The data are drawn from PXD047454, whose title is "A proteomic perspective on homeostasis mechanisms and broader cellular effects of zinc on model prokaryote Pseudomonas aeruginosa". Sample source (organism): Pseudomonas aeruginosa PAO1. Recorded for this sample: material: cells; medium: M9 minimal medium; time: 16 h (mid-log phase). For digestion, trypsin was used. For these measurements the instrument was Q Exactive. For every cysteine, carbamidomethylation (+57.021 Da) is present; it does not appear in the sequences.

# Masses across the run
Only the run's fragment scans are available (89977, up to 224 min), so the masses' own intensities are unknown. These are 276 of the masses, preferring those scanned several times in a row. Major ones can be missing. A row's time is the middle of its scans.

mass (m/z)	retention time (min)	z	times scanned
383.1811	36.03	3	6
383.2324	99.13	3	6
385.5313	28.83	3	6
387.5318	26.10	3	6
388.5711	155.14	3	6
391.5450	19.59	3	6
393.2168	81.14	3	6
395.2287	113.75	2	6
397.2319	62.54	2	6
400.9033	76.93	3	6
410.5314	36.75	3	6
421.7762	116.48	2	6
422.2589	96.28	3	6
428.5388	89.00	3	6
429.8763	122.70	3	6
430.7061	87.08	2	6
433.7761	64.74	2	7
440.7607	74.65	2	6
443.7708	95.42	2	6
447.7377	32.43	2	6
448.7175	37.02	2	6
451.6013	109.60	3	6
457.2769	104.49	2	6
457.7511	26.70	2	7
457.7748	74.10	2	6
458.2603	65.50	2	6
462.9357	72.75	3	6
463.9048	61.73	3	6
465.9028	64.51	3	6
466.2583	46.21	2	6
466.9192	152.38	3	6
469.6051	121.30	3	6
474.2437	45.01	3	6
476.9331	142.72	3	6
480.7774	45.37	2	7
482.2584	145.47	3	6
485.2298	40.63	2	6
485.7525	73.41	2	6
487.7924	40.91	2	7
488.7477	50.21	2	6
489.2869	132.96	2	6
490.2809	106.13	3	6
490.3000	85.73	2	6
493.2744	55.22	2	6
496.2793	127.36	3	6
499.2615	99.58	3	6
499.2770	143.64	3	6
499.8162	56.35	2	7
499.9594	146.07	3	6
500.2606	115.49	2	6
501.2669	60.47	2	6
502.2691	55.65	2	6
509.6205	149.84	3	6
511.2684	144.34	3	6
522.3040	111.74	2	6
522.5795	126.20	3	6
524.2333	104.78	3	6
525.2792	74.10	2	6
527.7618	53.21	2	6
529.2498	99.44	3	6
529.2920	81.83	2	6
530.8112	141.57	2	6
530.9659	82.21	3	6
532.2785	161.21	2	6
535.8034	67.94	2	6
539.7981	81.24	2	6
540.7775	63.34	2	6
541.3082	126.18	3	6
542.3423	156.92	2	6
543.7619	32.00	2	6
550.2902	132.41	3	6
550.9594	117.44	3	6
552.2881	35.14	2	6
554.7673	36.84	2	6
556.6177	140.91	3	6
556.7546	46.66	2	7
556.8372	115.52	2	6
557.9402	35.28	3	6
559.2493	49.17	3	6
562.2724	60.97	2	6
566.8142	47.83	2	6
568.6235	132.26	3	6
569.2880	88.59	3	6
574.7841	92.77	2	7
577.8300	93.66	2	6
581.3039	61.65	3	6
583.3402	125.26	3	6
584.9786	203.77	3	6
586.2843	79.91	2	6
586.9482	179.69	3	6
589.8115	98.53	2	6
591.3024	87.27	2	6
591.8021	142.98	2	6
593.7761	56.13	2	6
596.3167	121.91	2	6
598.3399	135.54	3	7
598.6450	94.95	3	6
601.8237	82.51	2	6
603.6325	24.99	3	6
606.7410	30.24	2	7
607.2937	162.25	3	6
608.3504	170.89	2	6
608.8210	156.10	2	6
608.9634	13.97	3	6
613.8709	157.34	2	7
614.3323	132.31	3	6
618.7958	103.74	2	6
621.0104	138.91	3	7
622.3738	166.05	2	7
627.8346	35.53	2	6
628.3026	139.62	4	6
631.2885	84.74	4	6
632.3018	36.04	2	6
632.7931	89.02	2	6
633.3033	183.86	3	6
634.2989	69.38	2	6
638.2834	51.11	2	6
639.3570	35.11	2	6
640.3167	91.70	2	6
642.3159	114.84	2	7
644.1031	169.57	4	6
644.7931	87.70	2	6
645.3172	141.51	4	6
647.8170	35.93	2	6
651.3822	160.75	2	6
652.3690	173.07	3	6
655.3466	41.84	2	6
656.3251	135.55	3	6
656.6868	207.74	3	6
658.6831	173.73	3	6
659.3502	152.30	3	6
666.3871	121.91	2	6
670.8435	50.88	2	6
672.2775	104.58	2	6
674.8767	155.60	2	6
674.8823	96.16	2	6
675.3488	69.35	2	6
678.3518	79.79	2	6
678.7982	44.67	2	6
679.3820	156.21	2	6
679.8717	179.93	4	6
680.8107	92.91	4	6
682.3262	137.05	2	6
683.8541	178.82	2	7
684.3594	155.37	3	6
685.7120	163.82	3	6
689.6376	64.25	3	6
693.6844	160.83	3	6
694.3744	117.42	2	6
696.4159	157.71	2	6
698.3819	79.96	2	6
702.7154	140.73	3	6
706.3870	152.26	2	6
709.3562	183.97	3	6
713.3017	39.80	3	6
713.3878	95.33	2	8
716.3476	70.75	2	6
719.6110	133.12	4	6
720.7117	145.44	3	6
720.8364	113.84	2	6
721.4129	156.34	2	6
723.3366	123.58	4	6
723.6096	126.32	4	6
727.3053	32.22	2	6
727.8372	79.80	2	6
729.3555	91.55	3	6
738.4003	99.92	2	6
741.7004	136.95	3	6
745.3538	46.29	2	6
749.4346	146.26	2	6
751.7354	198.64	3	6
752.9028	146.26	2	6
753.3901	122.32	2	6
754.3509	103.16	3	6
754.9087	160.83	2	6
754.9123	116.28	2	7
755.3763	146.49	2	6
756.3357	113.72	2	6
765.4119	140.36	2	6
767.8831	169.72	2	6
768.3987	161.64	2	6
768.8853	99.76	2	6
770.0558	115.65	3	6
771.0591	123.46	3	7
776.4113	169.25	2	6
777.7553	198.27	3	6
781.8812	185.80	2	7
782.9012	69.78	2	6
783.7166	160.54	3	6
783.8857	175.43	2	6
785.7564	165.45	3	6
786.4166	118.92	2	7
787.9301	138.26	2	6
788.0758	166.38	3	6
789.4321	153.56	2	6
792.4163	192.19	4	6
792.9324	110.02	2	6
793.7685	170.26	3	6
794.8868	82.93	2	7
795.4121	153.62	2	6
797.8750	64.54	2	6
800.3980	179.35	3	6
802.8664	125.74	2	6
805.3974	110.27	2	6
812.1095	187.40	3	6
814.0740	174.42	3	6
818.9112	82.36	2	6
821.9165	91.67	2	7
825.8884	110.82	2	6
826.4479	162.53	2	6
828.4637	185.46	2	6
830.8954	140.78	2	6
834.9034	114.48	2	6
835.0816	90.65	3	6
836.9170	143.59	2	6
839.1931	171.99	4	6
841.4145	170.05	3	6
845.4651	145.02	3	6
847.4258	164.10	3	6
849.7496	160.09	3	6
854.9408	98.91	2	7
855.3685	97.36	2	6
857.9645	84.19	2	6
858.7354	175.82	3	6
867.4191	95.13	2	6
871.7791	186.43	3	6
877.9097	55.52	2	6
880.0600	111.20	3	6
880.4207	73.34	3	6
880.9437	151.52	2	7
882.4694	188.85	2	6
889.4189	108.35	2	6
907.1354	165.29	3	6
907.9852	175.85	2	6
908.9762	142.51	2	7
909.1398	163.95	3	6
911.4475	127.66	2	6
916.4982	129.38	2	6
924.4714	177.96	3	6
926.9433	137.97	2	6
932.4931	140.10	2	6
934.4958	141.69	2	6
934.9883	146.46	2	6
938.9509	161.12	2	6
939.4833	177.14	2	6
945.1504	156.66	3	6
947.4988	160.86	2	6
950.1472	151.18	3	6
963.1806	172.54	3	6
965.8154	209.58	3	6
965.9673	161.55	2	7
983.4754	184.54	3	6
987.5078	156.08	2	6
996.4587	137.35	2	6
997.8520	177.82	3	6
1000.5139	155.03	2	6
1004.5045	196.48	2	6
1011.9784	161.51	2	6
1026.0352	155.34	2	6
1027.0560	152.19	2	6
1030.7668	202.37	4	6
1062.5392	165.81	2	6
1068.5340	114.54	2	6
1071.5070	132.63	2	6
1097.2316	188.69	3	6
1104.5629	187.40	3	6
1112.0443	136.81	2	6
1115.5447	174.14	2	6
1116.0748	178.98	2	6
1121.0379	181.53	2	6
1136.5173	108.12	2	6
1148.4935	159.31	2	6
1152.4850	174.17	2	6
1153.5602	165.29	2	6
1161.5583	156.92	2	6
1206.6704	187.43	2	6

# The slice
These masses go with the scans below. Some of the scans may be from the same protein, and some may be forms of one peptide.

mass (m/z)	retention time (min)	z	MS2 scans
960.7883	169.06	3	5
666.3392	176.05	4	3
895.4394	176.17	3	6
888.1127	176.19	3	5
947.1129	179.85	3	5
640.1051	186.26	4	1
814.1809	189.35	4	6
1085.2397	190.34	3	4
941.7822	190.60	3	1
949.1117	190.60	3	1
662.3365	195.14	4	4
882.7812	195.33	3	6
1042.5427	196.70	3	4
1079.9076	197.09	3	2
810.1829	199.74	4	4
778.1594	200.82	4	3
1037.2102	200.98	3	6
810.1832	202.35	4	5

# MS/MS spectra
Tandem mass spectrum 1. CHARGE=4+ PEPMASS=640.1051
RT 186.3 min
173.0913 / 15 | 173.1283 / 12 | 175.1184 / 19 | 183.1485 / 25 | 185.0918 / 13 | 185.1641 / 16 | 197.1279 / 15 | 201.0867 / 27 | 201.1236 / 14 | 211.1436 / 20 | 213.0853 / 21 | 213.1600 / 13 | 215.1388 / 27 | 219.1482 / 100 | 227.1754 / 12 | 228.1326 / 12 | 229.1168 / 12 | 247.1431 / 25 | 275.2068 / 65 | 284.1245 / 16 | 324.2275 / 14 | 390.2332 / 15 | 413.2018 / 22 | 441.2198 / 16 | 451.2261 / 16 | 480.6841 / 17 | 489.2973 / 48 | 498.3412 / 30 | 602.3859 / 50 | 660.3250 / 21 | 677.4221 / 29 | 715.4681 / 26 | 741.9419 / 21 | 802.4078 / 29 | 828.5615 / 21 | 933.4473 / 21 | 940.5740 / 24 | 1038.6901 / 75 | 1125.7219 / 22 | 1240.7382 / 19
Explained peaks:
173.09 → int(AE-CO)
183.15 → int(PL-CO)
185.09 → int(SP)
185.16 → int(LV-CO)
201.09 → int(AE)
201.12 → int(LD-CO)
211.14 → int(PL)
213.09 → int(PD)
213.16 → int(LV)
219.15 → a2
227.18 → int(LL)
229.12 → int(LD)
247.14 → b2
275.21 → y2
324.23 → int(PLL)
390.23 → y3
413.20 → int(LDSP)
489.30 → y4
602.39 → y5
677.42 → y12²⁺
715.47 → y6
741.94 → y13²⁺
802.41 → b7
828.56 → y7
933.45 → b8
1038.69 → y9
1125.72 → y10
1240.74 → y11
Candidates:
* FVNKPDTMAAELDSPLLLLVDKK (99%)

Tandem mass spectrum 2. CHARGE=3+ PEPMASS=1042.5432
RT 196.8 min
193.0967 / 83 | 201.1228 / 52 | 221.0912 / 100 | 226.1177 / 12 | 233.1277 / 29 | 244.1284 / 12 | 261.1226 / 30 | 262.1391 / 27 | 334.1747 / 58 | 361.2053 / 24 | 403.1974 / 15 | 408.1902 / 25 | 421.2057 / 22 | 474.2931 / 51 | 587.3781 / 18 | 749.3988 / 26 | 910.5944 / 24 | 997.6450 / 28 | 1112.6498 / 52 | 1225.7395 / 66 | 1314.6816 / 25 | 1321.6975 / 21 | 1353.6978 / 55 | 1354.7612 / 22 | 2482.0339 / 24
Explained peaks:
193.10 → a2
201.12 → int(LS)
221.09 → b2
233.13 → int(PY-CO)
244.13 → y2-H2O
261.12 → int(PY)
262.14 → y2
334.17 → b3
361.21 → y3
403.20 → b4-H2O
408.19 → int(PYF)
421.21 → b4
474.29 → y4
587.38 → y5
749.40 → int(PYFVNK)
910.59 → y8
1112.65 → y10
1225.74 → y11
1354.76 → y12
Candidates:
* GYLSPYFVNKPDTM[+15.9949]AAELDSPLLLLVDK (90%)

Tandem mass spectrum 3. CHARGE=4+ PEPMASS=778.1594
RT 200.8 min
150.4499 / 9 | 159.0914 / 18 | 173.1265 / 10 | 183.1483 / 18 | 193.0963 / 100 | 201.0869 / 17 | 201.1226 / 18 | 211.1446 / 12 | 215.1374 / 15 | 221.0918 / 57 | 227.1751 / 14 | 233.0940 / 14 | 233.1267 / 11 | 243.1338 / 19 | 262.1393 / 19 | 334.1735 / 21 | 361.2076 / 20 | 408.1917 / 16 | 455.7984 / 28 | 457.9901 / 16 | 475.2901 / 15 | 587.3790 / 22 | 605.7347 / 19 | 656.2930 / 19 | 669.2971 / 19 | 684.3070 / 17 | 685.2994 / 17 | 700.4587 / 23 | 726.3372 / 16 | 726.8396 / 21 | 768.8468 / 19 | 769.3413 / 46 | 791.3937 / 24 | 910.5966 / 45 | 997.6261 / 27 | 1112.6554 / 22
Relative to scan 2, this peptide measures about 16.00 Da lighter. Shared peaks include that scan's b2, b3, y2, y3, y5, y8 and y10.
Explained peaks:
173.13 → int(LS-CO)
183.15 → int(PL-CO)
193.10 → a2
201.09 → int(AE)
201.12 → int(LS)
211.14 → int(PL)
215.14 → int(EL-CO)
221.09 → b2
227.18 → int(LL)
233.09 → int(TM)
243.13 → int(EL)
262.14 → y2
334.17 → b3
361.21 → y3
408.19 → int(PYF)
455.80 → y8²⁺
587.38 → y5
700.46 → y6
910.60 → y8
997.63 → y9
1112.66 → y10
Candidates:
* GYLSPYFVNKPDTMAAELDSPLLLLVDK (90%)

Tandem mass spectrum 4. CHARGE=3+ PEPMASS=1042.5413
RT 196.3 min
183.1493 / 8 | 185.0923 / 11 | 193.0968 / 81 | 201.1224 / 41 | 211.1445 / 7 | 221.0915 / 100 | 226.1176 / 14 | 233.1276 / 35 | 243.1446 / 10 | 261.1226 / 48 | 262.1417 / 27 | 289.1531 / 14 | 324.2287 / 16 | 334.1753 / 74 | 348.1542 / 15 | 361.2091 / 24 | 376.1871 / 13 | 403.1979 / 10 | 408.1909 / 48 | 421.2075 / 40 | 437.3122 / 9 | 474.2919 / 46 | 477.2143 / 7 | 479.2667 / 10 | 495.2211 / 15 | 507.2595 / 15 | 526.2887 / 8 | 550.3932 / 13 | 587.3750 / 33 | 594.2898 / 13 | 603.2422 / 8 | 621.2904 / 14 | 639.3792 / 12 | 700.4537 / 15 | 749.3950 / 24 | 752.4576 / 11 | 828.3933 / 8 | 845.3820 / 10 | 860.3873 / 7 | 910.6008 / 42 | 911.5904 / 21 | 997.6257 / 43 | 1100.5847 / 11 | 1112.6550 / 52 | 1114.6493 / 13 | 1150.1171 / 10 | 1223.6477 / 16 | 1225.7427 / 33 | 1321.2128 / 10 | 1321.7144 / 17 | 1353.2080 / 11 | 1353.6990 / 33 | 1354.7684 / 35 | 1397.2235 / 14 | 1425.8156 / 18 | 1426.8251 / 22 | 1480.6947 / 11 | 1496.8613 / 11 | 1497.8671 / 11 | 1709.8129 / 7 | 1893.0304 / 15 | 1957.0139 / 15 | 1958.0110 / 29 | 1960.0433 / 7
The same precursor as scan 2. Shared peaks include that scan's y2, y3, y4, y5, y8, y10, y11 and y12.
Explained peaks:
183.15 → int(PL-CO)
185.09 → int(SP)
193.10 → a2
201.12 → int(LS)
211.14 → int(PL)
221.09 → b2
233.13 → int(PY-CO)
243.14 → int(NK)
261.12 → int(PY)
262.14 → y2
324.23 → int(PLL)
334.18 → b3
348.15 → int(SPY)
361.21 → y3
403.20 → b4-H2O
408.19 → int(PYF)
421.21 → b4
437.31 → int(PLLL)
474.29 → y4
495.22 → int(SPYF)
507.26 → int(PYFV)
550.39 → int(PLLLL)
587.38 → y5
603.24 → int(PDTM[+15.9949]AA)
700.45 → y6
749.40 → int(PYFVNK)
828.39 → b7
910.60 → y8
997.63 → y9
1112.66 → y10
1225.74 → y11
1321.21 → y24-CH4SO²⁺
1321.71 → y24-CH4SO²⁺ iso1
1353.21 → y24²⁺
1353.70 → y24²⁺ iso1
1354.77 → y12
1425.82 → y13
1426.83 → y13 iso1
1496.86 → y14
1497.87 → y14 iso1
1893.03 → y18-CH4SO
1957.01 → y18
1958.01 → y18 iso1
Candidates:
* GYLSPYFVNKPDTM[+15.9949]AAELDSPLLLLVDK (99%)

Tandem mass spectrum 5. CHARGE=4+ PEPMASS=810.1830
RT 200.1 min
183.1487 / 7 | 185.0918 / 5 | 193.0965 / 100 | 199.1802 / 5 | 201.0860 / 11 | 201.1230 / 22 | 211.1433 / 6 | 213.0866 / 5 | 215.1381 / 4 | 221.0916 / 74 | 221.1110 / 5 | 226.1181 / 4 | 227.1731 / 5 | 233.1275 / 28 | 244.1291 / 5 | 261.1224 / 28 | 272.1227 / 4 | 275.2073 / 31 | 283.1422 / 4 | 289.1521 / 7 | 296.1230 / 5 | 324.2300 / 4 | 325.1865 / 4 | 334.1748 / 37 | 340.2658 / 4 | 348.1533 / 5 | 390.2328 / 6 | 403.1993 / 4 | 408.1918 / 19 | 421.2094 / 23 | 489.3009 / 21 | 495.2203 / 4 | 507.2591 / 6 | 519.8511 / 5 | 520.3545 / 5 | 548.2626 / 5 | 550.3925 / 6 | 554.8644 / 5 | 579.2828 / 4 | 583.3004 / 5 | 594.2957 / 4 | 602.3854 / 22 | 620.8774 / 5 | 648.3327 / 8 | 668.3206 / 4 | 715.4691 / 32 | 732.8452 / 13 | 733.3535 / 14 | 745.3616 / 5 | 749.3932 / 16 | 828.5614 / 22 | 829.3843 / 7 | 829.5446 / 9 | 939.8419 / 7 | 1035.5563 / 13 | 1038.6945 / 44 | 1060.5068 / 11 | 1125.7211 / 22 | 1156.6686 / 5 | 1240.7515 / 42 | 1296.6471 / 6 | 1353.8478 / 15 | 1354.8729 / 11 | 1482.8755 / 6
Relative to scan 3, this peptide measures about 128.09 Da heavier. Shared peaks include that scan's b2 and b3. Shifted by that mass: that scan's y2 to 390.23 (y3 here), y3 to 489.30 (y4 here), y5 to 715.47 (y6 here), y6 to 828.56 (y7 here), y8 to 1038.69 (y9 here).
Explained peaks:
183.15 → int(PL-CO)
185.09 → int(SP)
193.10 → a2
199.18 → int(LL-CO)
201.09 → int(AE)
201.12 → int(LS)
211.14 → int(PL)
213.09 → int(PD)
221.09 → b2
227.17 → int(LL)
233.13 → int(PY-CO)
244.13 → int(DK)
261.12 → int(PY)
272.12 → int(AAE)
275.21 → y2
324.23 → int(PLL)
334.17 → b3
348.15 → int(SPY)
390.23 → y3
403.20 → b4-H2O
408.19 → int(PYF)
421.21 → b4
489.30 → y4
495.22 → int(SPYF)
507.26 → int(PYFV)
519.85 → y9²⁺
520.35 → y9²⁺ iso1
550.39 → int(PLLLL)
602.39 → y5
620.88 → y11²⁺
715.47 → y6
733.35 → b13-NH3²⁺
749.39 → int(PYFVNK)
828.56 → y7
939.84 → y25³⁺
1038.69 → y9
1125.72 → y10
1240.75 → y11
1353.85 → y12
1482.88 → y13
Candidates:
* GYLSPYFVNKPDTMAAELDSPLLLLVDKK (99%)

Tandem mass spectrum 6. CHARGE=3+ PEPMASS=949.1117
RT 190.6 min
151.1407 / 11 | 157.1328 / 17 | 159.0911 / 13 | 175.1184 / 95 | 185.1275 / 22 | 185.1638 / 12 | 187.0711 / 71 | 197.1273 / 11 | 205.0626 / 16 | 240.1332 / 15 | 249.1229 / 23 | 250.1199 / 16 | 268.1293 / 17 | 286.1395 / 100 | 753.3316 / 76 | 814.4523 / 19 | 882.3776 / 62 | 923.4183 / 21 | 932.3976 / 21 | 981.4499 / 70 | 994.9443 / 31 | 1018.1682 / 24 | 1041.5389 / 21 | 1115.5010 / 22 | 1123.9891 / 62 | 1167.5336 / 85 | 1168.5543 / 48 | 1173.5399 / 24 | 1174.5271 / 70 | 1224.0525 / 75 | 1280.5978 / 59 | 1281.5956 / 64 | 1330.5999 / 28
Explained peaks:
175.12 → y1
187.07 → b2
268.13 → b3-H2O
286.14 → b3
753.33 → y6
882.38 → y7
981.45 → y8
994.94 → y18²⁺
1115.50 → y20-NH3²⁺
1123.99 → y20²⁺
1167.53 → y10
1173.54 → y21²⁺
1224.05 → y22²⁺
1280.60 → y23²⁺
Candidates:
* EGVITVEEGSGLENELSVVEGMQFDR and a sodium ion in place of a proton (+21.982 Da), position not fixed by the fragments (40%)

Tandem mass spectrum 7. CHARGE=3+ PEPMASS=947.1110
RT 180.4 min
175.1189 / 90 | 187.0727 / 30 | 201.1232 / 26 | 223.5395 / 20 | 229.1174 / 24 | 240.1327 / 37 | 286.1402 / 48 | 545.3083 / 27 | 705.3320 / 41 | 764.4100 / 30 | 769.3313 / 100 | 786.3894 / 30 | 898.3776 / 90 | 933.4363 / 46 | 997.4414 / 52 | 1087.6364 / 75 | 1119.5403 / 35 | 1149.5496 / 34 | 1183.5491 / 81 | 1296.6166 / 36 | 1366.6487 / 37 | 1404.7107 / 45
Explained peaks:
175.12 → y1
187.07 → b2
201.12 → int(TV)
229.12 → int(VE)
286.14 → b3
705.33 → y6-CH4SO
769.33 → y6
898.38 → y7
997.44 → y8
1119.54 → y10-CH4SO
1183.55 → y10
1296.62 → y11
Candidates:
* EGVITVEEGSGLENELSVVEGM[+15.9949]QFDR (90%)

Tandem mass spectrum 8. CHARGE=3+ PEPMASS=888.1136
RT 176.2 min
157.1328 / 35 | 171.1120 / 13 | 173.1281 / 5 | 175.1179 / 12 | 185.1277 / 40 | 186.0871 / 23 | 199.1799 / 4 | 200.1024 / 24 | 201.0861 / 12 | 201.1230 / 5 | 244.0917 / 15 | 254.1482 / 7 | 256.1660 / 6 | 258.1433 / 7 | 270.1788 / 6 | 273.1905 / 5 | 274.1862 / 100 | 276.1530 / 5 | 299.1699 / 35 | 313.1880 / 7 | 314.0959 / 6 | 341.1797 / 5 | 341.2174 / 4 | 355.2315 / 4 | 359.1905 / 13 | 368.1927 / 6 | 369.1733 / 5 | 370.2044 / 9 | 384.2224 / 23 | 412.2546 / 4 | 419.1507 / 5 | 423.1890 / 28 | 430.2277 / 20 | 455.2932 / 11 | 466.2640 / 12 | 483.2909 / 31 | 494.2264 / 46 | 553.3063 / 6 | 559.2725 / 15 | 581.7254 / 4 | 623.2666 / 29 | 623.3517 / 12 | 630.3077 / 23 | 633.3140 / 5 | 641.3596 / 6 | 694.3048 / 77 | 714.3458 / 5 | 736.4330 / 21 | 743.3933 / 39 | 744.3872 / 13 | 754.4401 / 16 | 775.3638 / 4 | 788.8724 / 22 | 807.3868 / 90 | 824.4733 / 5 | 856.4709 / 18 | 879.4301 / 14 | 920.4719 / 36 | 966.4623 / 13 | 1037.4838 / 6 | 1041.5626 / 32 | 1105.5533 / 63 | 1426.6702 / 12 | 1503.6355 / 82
Explained peaks:
157.13 → a2
171.11 → int(IG)
173.13 → int(IS-CO)
185.13 → b2
186.09 → int(AN)
200.10 → int(AQ)
201.09 → int(AE)
201.12 → int(IS)
256.17 → b3
258.14 → y2-H2O
276.15 → y2
299.17 → int(AQV)
313.19 → int(IAQ)
355.23 → int(QII)
359.19 → y3-CH4SO
384.22 → b4
412.25 → int(IAQV)
423.19 → y3
430.23 → y4-CH4SO
455.29 → a5
466.26 → b5-NH3
483.29 → b5
494.23 → y4
559.27 → y5-CH4SO
623.27 → y5
623.35 → b7-H2O
630.31 → y6-CH4SO
641.36 → b7
694.30 → y6
736.43 → b8-H2O
743.39 → y7-CH4SO
754.44 → b8
775.36 → y14²⁺
807.39 → y7
856.47 → y8-CH4SO
920.47 → y8
1105.55 → y10
1426.67 → b15-H2O
Candidates:
* AIAQVGTISANSDESIGQIIAEAM[+15.9949]EK (99%)

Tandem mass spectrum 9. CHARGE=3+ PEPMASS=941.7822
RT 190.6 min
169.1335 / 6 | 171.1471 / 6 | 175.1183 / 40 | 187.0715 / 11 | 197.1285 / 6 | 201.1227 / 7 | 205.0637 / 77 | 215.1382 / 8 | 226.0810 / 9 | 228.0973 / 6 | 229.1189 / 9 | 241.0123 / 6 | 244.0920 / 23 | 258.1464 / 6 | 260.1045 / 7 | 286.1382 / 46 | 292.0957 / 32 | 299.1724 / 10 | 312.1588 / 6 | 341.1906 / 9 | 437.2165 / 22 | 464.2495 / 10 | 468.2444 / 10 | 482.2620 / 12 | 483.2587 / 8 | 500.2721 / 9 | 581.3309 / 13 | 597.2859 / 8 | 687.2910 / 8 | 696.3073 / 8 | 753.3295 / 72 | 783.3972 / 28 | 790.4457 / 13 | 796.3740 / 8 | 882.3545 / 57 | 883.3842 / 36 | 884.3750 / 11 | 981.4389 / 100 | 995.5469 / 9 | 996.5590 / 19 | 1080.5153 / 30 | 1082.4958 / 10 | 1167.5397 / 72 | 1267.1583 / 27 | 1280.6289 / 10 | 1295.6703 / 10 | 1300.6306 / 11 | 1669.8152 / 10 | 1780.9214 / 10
Relative to scan 7, the neutral mass is about 15.99 Da lighter. Recurring here: scan 7's b2, b3 and y1. Moved by the same mass: scan 7's y6 to 753.33, y8 to 981.44, y10 to 1167.54, y11 to 1280.63.
Explained peaks:
175.12 → y1
187.07 → b2
197.13 → int(IT-H2O)
201.12 → int(TV)
215.14 → int(IT)
226.08 → int(EN-H2O)
229.12 → int(VE)
244.09 → int(EN)
258.15 → a3
260.10 → int(MQ)
286.14 → b3
437.22 → y3
482.26 → b5-H2O
500.27 → b5
581.33 → b6-H2O
696.31 → y5
753.33 → y6
981.44 → y8
1080.52 → y9
1167.54 → y10
1280.63 → y11
1300.63 → b13
Candidates:
* EGVITVEEGSGLENELSVVEGMQFDR (90%)
Probable co-eluting peptide: M[+15.9949]GSPVTINQVLDQETAQLVAEELGHK [z=3] - b2 205.06, b3 292.10, y3 341.19, y7 783.40, y9 995.55

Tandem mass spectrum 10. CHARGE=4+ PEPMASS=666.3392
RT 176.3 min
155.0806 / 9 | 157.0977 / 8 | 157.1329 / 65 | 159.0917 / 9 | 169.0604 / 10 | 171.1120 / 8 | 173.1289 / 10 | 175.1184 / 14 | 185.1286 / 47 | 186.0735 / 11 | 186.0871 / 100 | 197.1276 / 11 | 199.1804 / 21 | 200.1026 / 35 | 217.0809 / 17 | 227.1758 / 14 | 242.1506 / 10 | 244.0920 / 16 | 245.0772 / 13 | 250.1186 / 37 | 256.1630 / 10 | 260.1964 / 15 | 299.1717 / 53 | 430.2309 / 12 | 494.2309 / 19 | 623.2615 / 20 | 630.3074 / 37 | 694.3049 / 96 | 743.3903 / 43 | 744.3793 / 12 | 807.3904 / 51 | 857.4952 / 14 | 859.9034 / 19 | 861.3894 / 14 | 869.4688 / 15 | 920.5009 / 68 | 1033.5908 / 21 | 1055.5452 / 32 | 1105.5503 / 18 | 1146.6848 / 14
Same neutral mass as scan 8, in a different charge state and at about the same time. Shared peaks include that scan's b2, b3, y4, y5, y6, y7 and y10.
Explained peaks:
157.13 → a2
185.13 → b2
256.16 → b3
299.17 → int(AQV)
430.23 → y4-CH4SO
494.23 → y4
623.26 → y5
630.31 → y6-CH4SO
694.30 → y6
743.39 → y7-CH4SO
807.39 → y7
1105.55 → y10
Candidates:
* AIAQVGTISANSDESIGQIIAEAM[+15.9949]EK (90%)

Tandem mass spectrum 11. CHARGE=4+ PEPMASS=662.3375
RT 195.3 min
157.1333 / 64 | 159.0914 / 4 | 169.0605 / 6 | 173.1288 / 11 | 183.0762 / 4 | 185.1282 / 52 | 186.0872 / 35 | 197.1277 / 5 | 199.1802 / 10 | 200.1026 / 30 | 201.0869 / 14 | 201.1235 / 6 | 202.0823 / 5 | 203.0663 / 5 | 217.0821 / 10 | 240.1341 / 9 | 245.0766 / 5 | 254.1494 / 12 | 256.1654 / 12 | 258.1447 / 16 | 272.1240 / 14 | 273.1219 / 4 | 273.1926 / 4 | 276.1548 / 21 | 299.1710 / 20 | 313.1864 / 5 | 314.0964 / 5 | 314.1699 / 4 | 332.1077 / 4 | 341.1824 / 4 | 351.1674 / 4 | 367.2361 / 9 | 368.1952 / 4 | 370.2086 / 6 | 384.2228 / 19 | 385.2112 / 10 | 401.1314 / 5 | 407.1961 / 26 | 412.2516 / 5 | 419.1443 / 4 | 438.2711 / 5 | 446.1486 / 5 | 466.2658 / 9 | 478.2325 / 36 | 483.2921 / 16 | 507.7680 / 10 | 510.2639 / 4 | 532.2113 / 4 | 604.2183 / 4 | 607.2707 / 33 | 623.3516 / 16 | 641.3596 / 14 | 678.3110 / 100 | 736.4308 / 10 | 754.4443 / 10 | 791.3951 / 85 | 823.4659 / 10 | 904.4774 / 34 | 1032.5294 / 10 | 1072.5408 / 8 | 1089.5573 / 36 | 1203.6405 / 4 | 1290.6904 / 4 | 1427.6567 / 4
Compared with scan 8, the neutral mass is about 16.00 Da lighter. The peaks in common include that scan's b2, b3, b4, b5, b7, b8 and y2. Moved by the same mass: that scan's y3 to 407.20, y4 to 478.23, y5 to 607.27, y6 to 678.31, y7 to 791.40.
Explained peaks:
157.13 → a2
173.13 → int(IS-CO)
183.08 → int(AE-H2O)
185.13 → b2
186.09 → int(AN)
200.10 → int(AQ)
201.09 → int(AE)
201.12 → int(IS)
202.08 → int(NS)
203.07 → int(SD)
217.08 → int(ES)
245.08 → int(DE)
256.17 → b3
258.14 → y2-H2O
272.12 → int(AEA)
276.15 → y2
299.17 → int(AQV)
313.19 → int(IAQ)
314.10 → int(SDE-H2O)
314.17 → int(IAE)
332.11 → int(SDE)
384.22 → b4
407.20 → y3
412.25 → int(IAQV)
446.15 → int(NSDE)
466.27 → b5-NH3
478.23 → y4
483.29 → b5
507.77 → y9-H2O²⁺
607.27 → y5
623.35 → b7-H2O
641.36 → b7
678.31 → y6
736.43 → b8-H2O
754.44 → b8
791.40 → y7
823.47 → b9-H2O
904.48 → y8
1032.53 → y9
1072.54 → y10-NH3
1089.56 → y10
1427.66 → b15-NH3
Candidates:
* AIAQVGTISANSDESIGQIIAEAMEK (99%)

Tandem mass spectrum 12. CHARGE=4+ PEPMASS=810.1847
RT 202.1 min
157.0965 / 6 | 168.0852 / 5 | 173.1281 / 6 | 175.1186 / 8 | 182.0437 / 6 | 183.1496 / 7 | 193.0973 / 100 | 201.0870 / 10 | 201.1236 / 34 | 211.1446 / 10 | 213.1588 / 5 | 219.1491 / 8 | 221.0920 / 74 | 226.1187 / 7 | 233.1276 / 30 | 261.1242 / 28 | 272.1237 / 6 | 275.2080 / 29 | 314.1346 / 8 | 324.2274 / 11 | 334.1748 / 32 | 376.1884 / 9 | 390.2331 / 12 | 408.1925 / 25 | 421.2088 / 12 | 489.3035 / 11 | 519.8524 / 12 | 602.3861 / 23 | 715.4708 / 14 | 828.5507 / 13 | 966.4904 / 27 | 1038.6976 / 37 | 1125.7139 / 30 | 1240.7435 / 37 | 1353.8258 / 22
Same precursor as scan 5, but 2 min later. Recurring here: scan 5's y5, y6, y7, y9, y9²⁺, y10, y11 and y12.
Explained peaks:
173.13 → int(LS-CO)
183.15 → int(PL-CO)
193.10 → a2
201.09 → int(AE)
201.12 → int(LS)
211.14 → int(PL)
213.16 → int(LV)
221.09 → b2
233.13 → int(PY-CO)
261.12 → int(PY)
272.12 → int(AAE)
275.21 → y2
314.13 → int(PDT)
324.23 → int(PLL)
334.17 → b3
390.23 → y3
408.19 → int(PYF)
421.21 → b4
489.30 → y4
519.85 → y9²⁺
602.39 → y5
715.47 → y6
828.55 → y7
1038.70 → y9
1125.71 → y10
1240.74 → y11
1353.83 → y12
Candidates:
* GYLSPYFVNKPDTMAAELDSPLLLLVDKK (90%)

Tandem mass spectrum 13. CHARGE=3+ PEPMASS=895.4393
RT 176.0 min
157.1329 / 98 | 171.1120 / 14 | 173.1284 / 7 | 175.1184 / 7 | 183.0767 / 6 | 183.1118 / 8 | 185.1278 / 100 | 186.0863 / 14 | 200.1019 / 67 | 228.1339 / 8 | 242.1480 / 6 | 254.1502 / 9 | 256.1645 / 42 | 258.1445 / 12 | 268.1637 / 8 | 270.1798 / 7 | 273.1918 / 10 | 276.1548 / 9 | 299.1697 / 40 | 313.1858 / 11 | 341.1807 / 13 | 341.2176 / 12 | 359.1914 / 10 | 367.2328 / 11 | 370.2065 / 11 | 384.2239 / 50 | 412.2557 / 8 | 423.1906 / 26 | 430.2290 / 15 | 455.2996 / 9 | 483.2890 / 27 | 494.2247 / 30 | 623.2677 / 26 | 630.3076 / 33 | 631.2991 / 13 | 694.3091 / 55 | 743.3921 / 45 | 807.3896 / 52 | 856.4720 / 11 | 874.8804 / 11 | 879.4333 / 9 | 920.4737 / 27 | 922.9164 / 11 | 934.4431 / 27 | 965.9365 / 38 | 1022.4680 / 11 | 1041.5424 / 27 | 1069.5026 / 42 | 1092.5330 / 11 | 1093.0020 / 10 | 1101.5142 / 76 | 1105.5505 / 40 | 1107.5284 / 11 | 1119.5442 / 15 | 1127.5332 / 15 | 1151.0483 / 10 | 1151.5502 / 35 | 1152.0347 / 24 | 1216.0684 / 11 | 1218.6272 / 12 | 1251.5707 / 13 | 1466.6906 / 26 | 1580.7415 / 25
Compared with scan 10, this peptide measures about 21.97 Da heavier. Recurring here: scan 10's b2, b3, y4, y5, y6, y7 and y10.
Explained peaks:
157.13 → a2
171.11 → int(IG)
185.13 → b2
186.09 → int(AN)
200.10 → int(AQ)
228.13 → int(QV)
242.15 → int(QI)
256.16 → b3
258.14 → y2-H2O
276.15 → y2
299.17 → int(AQV)
313.19 → int(IAQ)
359.19 → y3-CH4SO
384.22 → b4
412.26 → int(IAQV)
423.19 → y3
430.23 → y4-CH4SO
455.30 → a5
483.29 → b5
494.22 → y4
623.27 → y5
630.31 → y6-CH4SO
694.31 → y6
743.39 → y7-CH4SO
807.39 → y7
856.47 → y8-CH4SO
920.47 → y8
965.94 → y18²⁺
1022.47 → y19²⁺
1093.00 → y21-NH3²⁺
1101.51 → y21²⁺
1105.55 → y10
1151.05 → y22²⁺
1218.63 → y11
1466.69 → b15
Candidates:
* AIAQVGTISANSDESIGQIIAEAM[+15.9949]EK plus a sodium ion in place of a proton (+21.982 Da), site not determined (90%)

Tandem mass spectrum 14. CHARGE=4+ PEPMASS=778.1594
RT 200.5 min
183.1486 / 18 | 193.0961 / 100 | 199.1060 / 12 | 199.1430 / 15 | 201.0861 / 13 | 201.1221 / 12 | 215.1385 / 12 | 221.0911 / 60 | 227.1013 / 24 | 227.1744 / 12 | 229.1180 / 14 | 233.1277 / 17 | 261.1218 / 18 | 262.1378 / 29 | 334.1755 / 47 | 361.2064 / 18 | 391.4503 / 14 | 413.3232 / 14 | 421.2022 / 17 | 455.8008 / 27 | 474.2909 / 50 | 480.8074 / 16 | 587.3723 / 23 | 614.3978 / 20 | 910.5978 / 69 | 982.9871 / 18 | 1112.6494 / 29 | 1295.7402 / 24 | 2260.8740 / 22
Same precursor as scan 3 and at about the same time. Shared peaks include that scan's b2, b3, y2, y3, y5, y8, y8²⁺ and y10.
Explained peaks:
193.10 → a2
201.09 → int(AE)
201.12 → int(LS)
221.09 → b2
227.17 → int(LL)
229.12 → int(LD)
233.13 → int(PY-CO)
261.12 → int(PY)
262.14 → y2
334.18 → b3
361.21 → y3
421.20 → b4
455.80 → y8²⁺
474.29 → y4
587.37 → y5
910.60 → y8
1112.65 → y10
Candidates:
* GYLSPYFVNKPDTMAAELDSPLLLLVDK (90%)

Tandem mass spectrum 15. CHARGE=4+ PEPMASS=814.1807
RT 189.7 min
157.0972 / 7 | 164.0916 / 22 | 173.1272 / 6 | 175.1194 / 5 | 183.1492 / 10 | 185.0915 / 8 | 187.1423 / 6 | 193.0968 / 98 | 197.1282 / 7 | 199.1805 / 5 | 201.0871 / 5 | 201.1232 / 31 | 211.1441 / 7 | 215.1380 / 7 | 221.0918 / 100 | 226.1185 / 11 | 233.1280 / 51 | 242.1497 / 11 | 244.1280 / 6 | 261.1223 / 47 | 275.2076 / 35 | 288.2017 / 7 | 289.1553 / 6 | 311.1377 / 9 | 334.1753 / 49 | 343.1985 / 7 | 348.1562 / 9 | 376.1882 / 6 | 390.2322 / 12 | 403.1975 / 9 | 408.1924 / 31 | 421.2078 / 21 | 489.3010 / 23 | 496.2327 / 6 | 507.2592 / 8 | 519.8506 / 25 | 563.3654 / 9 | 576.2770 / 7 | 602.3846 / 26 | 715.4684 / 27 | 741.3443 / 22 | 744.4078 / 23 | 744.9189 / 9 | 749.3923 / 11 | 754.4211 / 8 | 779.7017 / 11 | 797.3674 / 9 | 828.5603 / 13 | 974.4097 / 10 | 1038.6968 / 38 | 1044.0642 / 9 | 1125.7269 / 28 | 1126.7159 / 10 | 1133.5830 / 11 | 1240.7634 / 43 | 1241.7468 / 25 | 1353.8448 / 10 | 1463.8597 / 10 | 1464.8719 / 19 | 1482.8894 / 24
Relative to scan 12, the neutral mass is about 15.98 Da heavier. Shared peaks include that scan's y5, y6, y7, y9, y9²⁺, y10, y11 and y12.
Explained peaks:
157.10 → int(SP-CO)
173.13 → int(LS-CO)
183.15 → int(PL-CO)
185.09 → int(SP)
193.10 → a2
201.09 → int(AE)
201.12 → int(LS)
211.14 → int(PL)
221.09 → b2
233.13 → int(PY-CO)
244.13 → int(DK)
261.12 → int(PY)
275.21 → y2
311.14 → int(YF)
334.18 → b3
343.20 → int(VDK)
348.16 → int(SPY)
390.23 → y3
403.20 → b4-H2O
408.19 → int(PYF)
421.21 → b4
489.30 → y4
507.26 → int(PYFV)
519.85 → y9²⁺
563.37 → y10²⁺
602.38 → y5
715.47 → y6
749.39 → int(PYFVNK)
828.56 → y7
1038.70 → y9
1125.73 → y10
1240.76 → y11
1353.84 → y12
1464.87 → y13-H2O
1482.89 → y13
Candidates:
* GYLSPYFVNKPDTM[+15.9949]AAELDSPLLLLVDKK (99%)

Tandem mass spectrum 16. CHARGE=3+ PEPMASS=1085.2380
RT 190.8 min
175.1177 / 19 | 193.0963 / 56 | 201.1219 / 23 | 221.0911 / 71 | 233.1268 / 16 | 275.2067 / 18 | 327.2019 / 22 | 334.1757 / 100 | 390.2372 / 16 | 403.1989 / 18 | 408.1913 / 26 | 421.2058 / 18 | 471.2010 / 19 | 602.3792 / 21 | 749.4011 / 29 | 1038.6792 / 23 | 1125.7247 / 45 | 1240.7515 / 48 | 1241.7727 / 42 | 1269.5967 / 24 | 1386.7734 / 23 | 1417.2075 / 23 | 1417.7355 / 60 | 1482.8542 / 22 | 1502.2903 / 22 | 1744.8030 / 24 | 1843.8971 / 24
The same neutral mass as scan 15, at another charge. Shared peaks include that scan's b3, b4, y2, y3, y5, y9, y10 and y11.
Explained peaks:
193.10 → a2
201.12 → int(LS)
221.09 → b2
275.21 → y2
334.18 → b3
390.24 → y3
403.20 → b4-H2O
408.19 → int(PYF)
421.21 → b4
602.38 → y5
1038.68 → y9
1125.72 → y10
1240.75 → y11
1482.85 → y13
Candidates:
* GYLSPYFVNKPDTM[+15.9949]AAELDSPLLLLVDKK (90%)

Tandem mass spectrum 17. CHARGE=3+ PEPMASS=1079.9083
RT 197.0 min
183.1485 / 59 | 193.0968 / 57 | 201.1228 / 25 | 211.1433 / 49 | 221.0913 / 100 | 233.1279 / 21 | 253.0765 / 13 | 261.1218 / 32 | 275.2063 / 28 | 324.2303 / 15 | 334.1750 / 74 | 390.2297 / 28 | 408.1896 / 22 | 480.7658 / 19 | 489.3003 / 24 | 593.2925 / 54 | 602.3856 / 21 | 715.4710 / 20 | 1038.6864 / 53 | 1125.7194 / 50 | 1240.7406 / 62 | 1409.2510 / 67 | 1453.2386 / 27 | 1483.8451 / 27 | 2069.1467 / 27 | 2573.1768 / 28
Same neutral mass as scan 5, at another charge, but 3 min earlier. The peaks in common include scan 5's y2, y3, y4, y5, y6, y9, y10 and y11.
Explained peaks:
183.15 → int(PL-CO)
193.10 → a2
201.12 → int(LS)
211.14 → int(PL)
221.09 → b2
233.13 → int(PY-CO)
261.12 → int(PY)
275.21 → y2
334.18 → b3
390.23 → y3
408.19 → int(PYF)
489.30 → y4
602.39 → y5
715.47 → y6
1038.69 → y9
1125.72 → y10
1240.74 → y11
1409.25 → y25²⁺
Candidates:
* GYLSPYFVNKPDTMAAELDSPLLLLVDKK (90%)

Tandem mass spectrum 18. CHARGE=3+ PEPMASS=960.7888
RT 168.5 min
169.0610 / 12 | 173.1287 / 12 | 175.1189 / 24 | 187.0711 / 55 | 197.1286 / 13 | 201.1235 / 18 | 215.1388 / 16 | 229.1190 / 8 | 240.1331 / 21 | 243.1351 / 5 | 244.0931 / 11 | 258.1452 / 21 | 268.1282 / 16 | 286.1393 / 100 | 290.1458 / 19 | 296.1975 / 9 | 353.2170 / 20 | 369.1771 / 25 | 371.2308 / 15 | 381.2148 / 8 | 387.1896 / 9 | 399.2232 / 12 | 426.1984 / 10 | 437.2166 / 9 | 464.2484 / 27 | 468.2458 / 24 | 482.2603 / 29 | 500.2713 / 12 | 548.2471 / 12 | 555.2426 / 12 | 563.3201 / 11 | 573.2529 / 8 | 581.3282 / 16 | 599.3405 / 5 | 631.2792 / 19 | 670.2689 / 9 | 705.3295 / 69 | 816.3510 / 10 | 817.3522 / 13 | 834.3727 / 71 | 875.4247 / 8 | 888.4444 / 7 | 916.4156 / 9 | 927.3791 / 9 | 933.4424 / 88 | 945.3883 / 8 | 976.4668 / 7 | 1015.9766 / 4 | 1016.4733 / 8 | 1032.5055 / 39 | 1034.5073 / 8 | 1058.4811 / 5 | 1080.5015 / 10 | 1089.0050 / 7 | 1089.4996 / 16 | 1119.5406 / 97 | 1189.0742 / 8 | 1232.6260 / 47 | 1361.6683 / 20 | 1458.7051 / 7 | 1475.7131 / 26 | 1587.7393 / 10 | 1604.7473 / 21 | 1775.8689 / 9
Explained peaks: no assignments
Candidates: no confident match

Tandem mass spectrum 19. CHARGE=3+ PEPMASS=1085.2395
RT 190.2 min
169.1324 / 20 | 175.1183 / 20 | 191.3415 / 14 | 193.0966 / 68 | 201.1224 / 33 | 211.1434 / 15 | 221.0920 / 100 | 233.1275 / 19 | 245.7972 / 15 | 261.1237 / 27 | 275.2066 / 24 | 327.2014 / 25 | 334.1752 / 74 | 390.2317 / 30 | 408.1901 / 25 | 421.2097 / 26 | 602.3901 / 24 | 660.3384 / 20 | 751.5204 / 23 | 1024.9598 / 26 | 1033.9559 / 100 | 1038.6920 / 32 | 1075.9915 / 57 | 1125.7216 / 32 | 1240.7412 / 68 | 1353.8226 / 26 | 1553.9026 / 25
Same neutral mass as scan 15, at another charge and at about the same time. Recurring here: that scan's b4, y2, y3, y5, y9, y10, y11 and y12.
Explained peaks:
193.10 → a2
201.12 → int(LS)
211.14 → int(PL)
221.09 → b2
233.13 → int(PY-CO)
261.12 → int(PY)
275.21 → y2
334.18 → b3
390.23 → y3
408.19 → int(PYF)
421.21 → b4
602.39 → y5
1038.69 → y9
1125.72 → y10
1240.74 → y11
1353.82 → y12
1553.90 → y14
Candidates:
* GYLSPYFVNKPDTM[+15.9949]AAELDSPLLLLVDKK (90%)

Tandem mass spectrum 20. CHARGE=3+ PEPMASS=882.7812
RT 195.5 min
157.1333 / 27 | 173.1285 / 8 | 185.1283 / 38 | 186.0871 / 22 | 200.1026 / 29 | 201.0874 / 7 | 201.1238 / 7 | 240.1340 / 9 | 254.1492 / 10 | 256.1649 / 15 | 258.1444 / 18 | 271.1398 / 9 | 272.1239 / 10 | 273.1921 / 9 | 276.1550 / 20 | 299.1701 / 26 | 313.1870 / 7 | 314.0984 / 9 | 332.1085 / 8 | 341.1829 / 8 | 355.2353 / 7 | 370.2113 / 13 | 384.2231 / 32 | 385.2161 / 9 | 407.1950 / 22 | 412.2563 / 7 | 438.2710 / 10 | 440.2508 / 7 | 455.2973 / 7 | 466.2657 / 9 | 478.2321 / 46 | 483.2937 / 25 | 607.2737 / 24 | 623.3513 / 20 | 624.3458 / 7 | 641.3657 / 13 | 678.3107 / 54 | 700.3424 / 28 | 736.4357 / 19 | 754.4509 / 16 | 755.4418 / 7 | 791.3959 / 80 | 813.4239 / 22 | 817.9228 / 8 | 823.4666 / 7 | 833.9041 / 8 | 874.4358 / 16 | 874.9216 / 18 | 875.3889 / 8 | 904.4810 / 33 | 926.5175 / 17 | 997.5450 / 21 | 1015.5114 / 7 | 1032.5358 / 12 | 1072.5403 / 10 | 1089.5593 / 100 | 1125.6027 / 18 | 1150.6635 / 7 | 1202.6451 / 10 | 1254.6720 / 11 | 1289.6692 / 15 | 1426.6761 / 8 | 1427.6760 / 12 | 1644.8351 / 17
Same neutral mass as scan 11, at another charge and at about the same time. Recurring here: that scan's y3, y4, y5, y6, y7, y8, y9 and y10.
Explained peaks:
157.13 → a2
173.13 → int(IS-CO)
185.13 → b2
186.09 → int(AN)
200.10 → int(AQ)
201.09 → int(AE)
201.12 → int(IS)
256.16 → b3
258.14 → y2-H2O
272.12 → int(AEA)
276.16 → y2
299.17 → int(AQV)
313.19 → int(IAQ)
314.10 → int(SDE-H2O)
332.11 → int(SDE)
355.24 → int(QII)
384.22 → b4
407.20 → y3
412.26 → int(IAQV)
455.30 → a5
466.27 → b5-NH3
478.23 → y4
483.29 → b5
607.27 → y5
623.35 → b7-H2O
641.37 → b7
678.31 → y6
736.44 → b8-H2O
754.45 → b8
791.40 → y7
823.47 → b9-H2O
904.48 → y8
1015.51 → y9-NH3
1032.54 → y9
1072.54 → y10-NH3
1089.56 → y10
1202.65 → y11
1289.67 → y12
1426.68 → b15-H2O
1427.68 → b15-NH3
Candidates:
* AIAQVGTISANSDESIGQIIAEAMEK (99%)

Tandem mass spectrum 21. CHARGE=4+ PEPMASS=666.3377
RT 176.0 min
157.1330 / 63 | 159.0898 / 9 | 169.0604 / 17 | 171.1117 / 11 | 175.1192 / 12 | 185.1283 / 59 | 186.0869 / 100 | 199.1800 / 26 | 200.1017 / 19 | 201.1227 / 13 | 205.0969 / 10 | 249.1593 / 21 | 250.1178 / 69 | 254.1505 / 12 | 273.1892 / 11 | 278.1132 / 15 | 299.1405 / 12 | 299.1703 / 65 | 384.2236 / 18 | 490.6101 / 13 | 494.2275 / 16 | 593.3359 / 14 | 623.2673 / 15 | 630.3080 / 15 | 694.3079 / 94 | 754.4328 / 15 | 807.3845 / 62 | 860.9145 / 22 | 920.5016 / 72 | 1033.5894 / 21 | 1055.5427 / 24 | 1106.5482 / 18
The same neutral mass as scan 8, in a different charge state and at about the same time. Recurring here: scan 8's b2, b4, y4, y5, y6 and y7.
Explained peaks:
157.13 → a2
185.13 → b2
299.17 → int(AQV)
384.22 → b4
494.23 → y4
623.27 → y5
630.31 → y6-CH4SO
694.31 → y6
807.38 → y7
Candidates:
* AIAQVGTISANSDESIGQIIAEAM[+15.9949]EK (90%)

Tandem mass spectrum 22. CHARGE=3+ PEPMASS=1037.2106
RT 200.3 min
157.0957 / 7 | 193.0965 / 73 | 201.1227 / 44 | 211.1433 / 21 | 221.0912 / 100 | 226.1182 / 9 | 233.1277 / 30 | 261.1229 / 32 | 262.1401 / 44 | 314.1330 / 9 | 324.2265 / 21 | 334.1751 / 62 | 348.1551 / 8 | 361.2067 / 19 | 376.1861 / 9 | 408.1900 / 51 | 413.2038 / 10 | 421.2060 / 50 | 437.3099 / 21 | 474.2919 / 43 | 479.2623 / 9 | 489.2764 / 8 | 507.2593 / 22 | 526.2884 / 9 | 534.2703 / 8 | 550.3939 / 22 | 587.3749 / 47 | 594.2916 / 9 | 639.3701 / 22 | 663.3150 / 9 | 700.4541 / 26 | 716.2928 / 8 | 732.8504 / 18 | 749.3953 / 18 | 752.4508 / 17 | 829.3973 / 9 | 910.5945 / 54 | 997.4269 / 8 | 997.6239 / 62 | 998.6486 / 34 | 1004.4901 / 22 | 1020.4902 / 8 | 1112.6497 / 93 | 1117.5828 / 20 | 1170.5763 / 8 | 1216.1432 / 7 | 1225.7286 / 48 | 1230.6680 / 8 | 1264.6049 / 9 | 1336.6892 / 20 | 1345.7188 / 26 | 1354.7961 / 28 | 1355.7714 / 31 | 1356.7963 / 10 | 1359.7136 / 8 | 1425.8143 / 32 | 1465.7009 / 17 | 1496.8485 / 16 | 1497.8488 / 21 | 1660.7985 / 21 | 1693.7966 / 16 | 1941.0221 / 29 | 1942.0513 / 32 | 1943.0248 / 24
Same neutral mass as scan 3, in a different charge state and at about the same time. Shared peaks include that scan's b3, y2, y3, y5, y6, y8, y9 and y10.
Explained peaks:
193.10 → a2
201.12 → int(LS)
211.14 → int(PL)
221.09 → b2
233.13 → int(PY-CO)
261.12 → int(PY)
262.14 → y2
314.13 → int(PDT)
324.23 → int(PLL)
334.18 → b3
348.16 → int(SPY)
361.21 → y3
408.19 → int(PYF)
413.20 → int(LDSP)
421.21 → b4
437.31 → int(PLLL)
474.29 → y4
489.28 → int(FVNK)
507.26 → int(PYFV)
550.39 → int(PLLLL)
587.37 → y5
663.32 → b6-H2O
700.45 → y6
732.85 → b13-H2O²⁺
749.40 → int(PYFVNK)
910.59 → y8
997.62 → y9
1112.65 → y10
1225.73 → y11
1336.69 → y24-NH3²⁺
1425.81 → y13
1465.70 → b13-NH3
1496.85 → y14
1497.85 → y14 iso1
1941.02 → y18
Candidates:
* GYLSPYFVNKPDTMAAELDSPLLLLVDK (99%)

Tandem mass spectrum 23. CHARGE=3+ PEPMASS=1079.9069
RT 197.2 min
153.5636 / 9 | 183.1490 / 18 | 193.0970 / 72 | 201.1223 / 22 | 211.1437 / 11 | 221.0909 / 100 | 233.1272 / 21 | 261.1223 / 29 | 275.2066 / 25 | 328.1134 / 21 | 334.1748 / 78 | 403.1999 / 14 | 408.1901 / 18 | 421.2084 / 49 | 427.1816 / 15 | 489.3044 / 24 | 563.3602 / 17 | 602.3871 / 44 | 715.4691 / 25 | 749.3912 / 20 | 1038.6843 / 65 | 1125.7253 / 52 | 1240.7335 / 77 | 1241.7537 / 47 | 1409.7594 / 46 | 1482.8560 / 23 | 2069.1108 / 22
The same neutral mass as scan 5, at another charge, but 3 min earlier. Recurring here: that scan's y2, y4, y5, y6, y9, y10, y11 and y13.
Explained peaks:
183.15 → int(PL-CO)
193.10 → a2
201.12 → int(LS)
211.14 → int(PL)
221.09 → b2
233.13 → int(PY-CO)
261.12 → int(PY)
275.21 → y2
334.17 → b3
403.20 → b4-H2O
408.19 → int(PYF)
421.21 → b4
489.30 → y4
563.36 → y10²⁺
602.39 → y5
715.47 → y6
749.39 → int(PYFVNK)
1038.68 → y9
1125.73 → y10
1240.73 → y11
1482.86 → y13
2069.11 → y19
Candidates:
* GYLSPYFVNKPDTMAAELDSPLLLLVDKK (90%)

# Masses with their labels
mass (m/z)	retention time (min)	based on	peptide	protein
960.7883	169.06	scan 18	unknown	-
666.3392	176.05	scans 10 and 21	AIAQVGTISANSDESIGQIIAEAM[+15.9949]EK	groEL
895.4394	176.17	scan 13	AIAQVGTISANSDESIGQIIAEAM[+15.9949]EK + a sodium ion in place of a proton (+21.982 Da) (site open)	groEL
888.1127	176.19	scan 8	AIAQVGTISANSDESIGQIIAEAM[+15.9949]EK	groEL
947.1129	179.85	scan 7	EGVITVEEGSGLENELSVVEGM[+15.9949]QFDR	groEL
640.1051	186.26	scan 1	FVNKPDTMAAELDSPLLLLVDKK	groEL
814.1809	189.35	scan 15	GYLSPYFVNKPDTM[+15.9949]AAELDSPLLLLVDKK	groEL
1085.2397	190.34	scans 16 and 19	GYLSPYFVNKPDTM[+15.9949]AAELDSPLLLLVDKK	groEL
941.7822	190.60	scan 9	EGVITVEEGSGLENELSVVEGMQFDR	groEL
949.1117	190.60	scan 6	EGVITVEEGSGLENELSVVEGMQFDR, carrying a sodium ion in place of a proton (+21.982 Da) at an undetermined site (only a guess)	groEL, if the peptide is right
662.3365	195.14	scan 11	AIAQVGTISANSDESIGQIIAEAMEK	groEL
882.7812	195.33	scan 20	AIAQVGTISANSDESIGQIIAEAMEK	groEL
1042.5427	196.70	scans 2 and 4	GYLSPYFVNKPDTM[+15.9949]AAELDSPLLLLVDK	groEL
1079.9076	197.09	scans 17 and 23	GYLSPYFVNKPDTMAAELDSPLLLLVDKK	groEL
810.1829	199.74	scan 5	GYLSPYFVNKPDTMAAELDSPLLLLVDKK	groEL
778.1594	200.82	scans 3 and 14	GYLSPYFVNKPDTMAAELDSPLLLLVDK	groEL
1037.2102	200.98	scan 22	GYLSPYFVNKPDTMAAELDSPLLLLVDK	groEL
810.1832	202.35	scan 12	GYLSPYFVNKPDTMAAELDSPLLLLVDKK	groEL

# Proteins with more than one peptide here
- Scans 1, 2, 3, 4, 5, 7, 8, 9, 10, 11, 12, 13, 14, 15, 16, 17, 19, 20, 21, 22 and 23: 5 peptides of Chaperonin GroEL (groEL, P30718). These scans cover residues 143-168 and 172-226 of its 547 residues. Scan 6 may belong here too.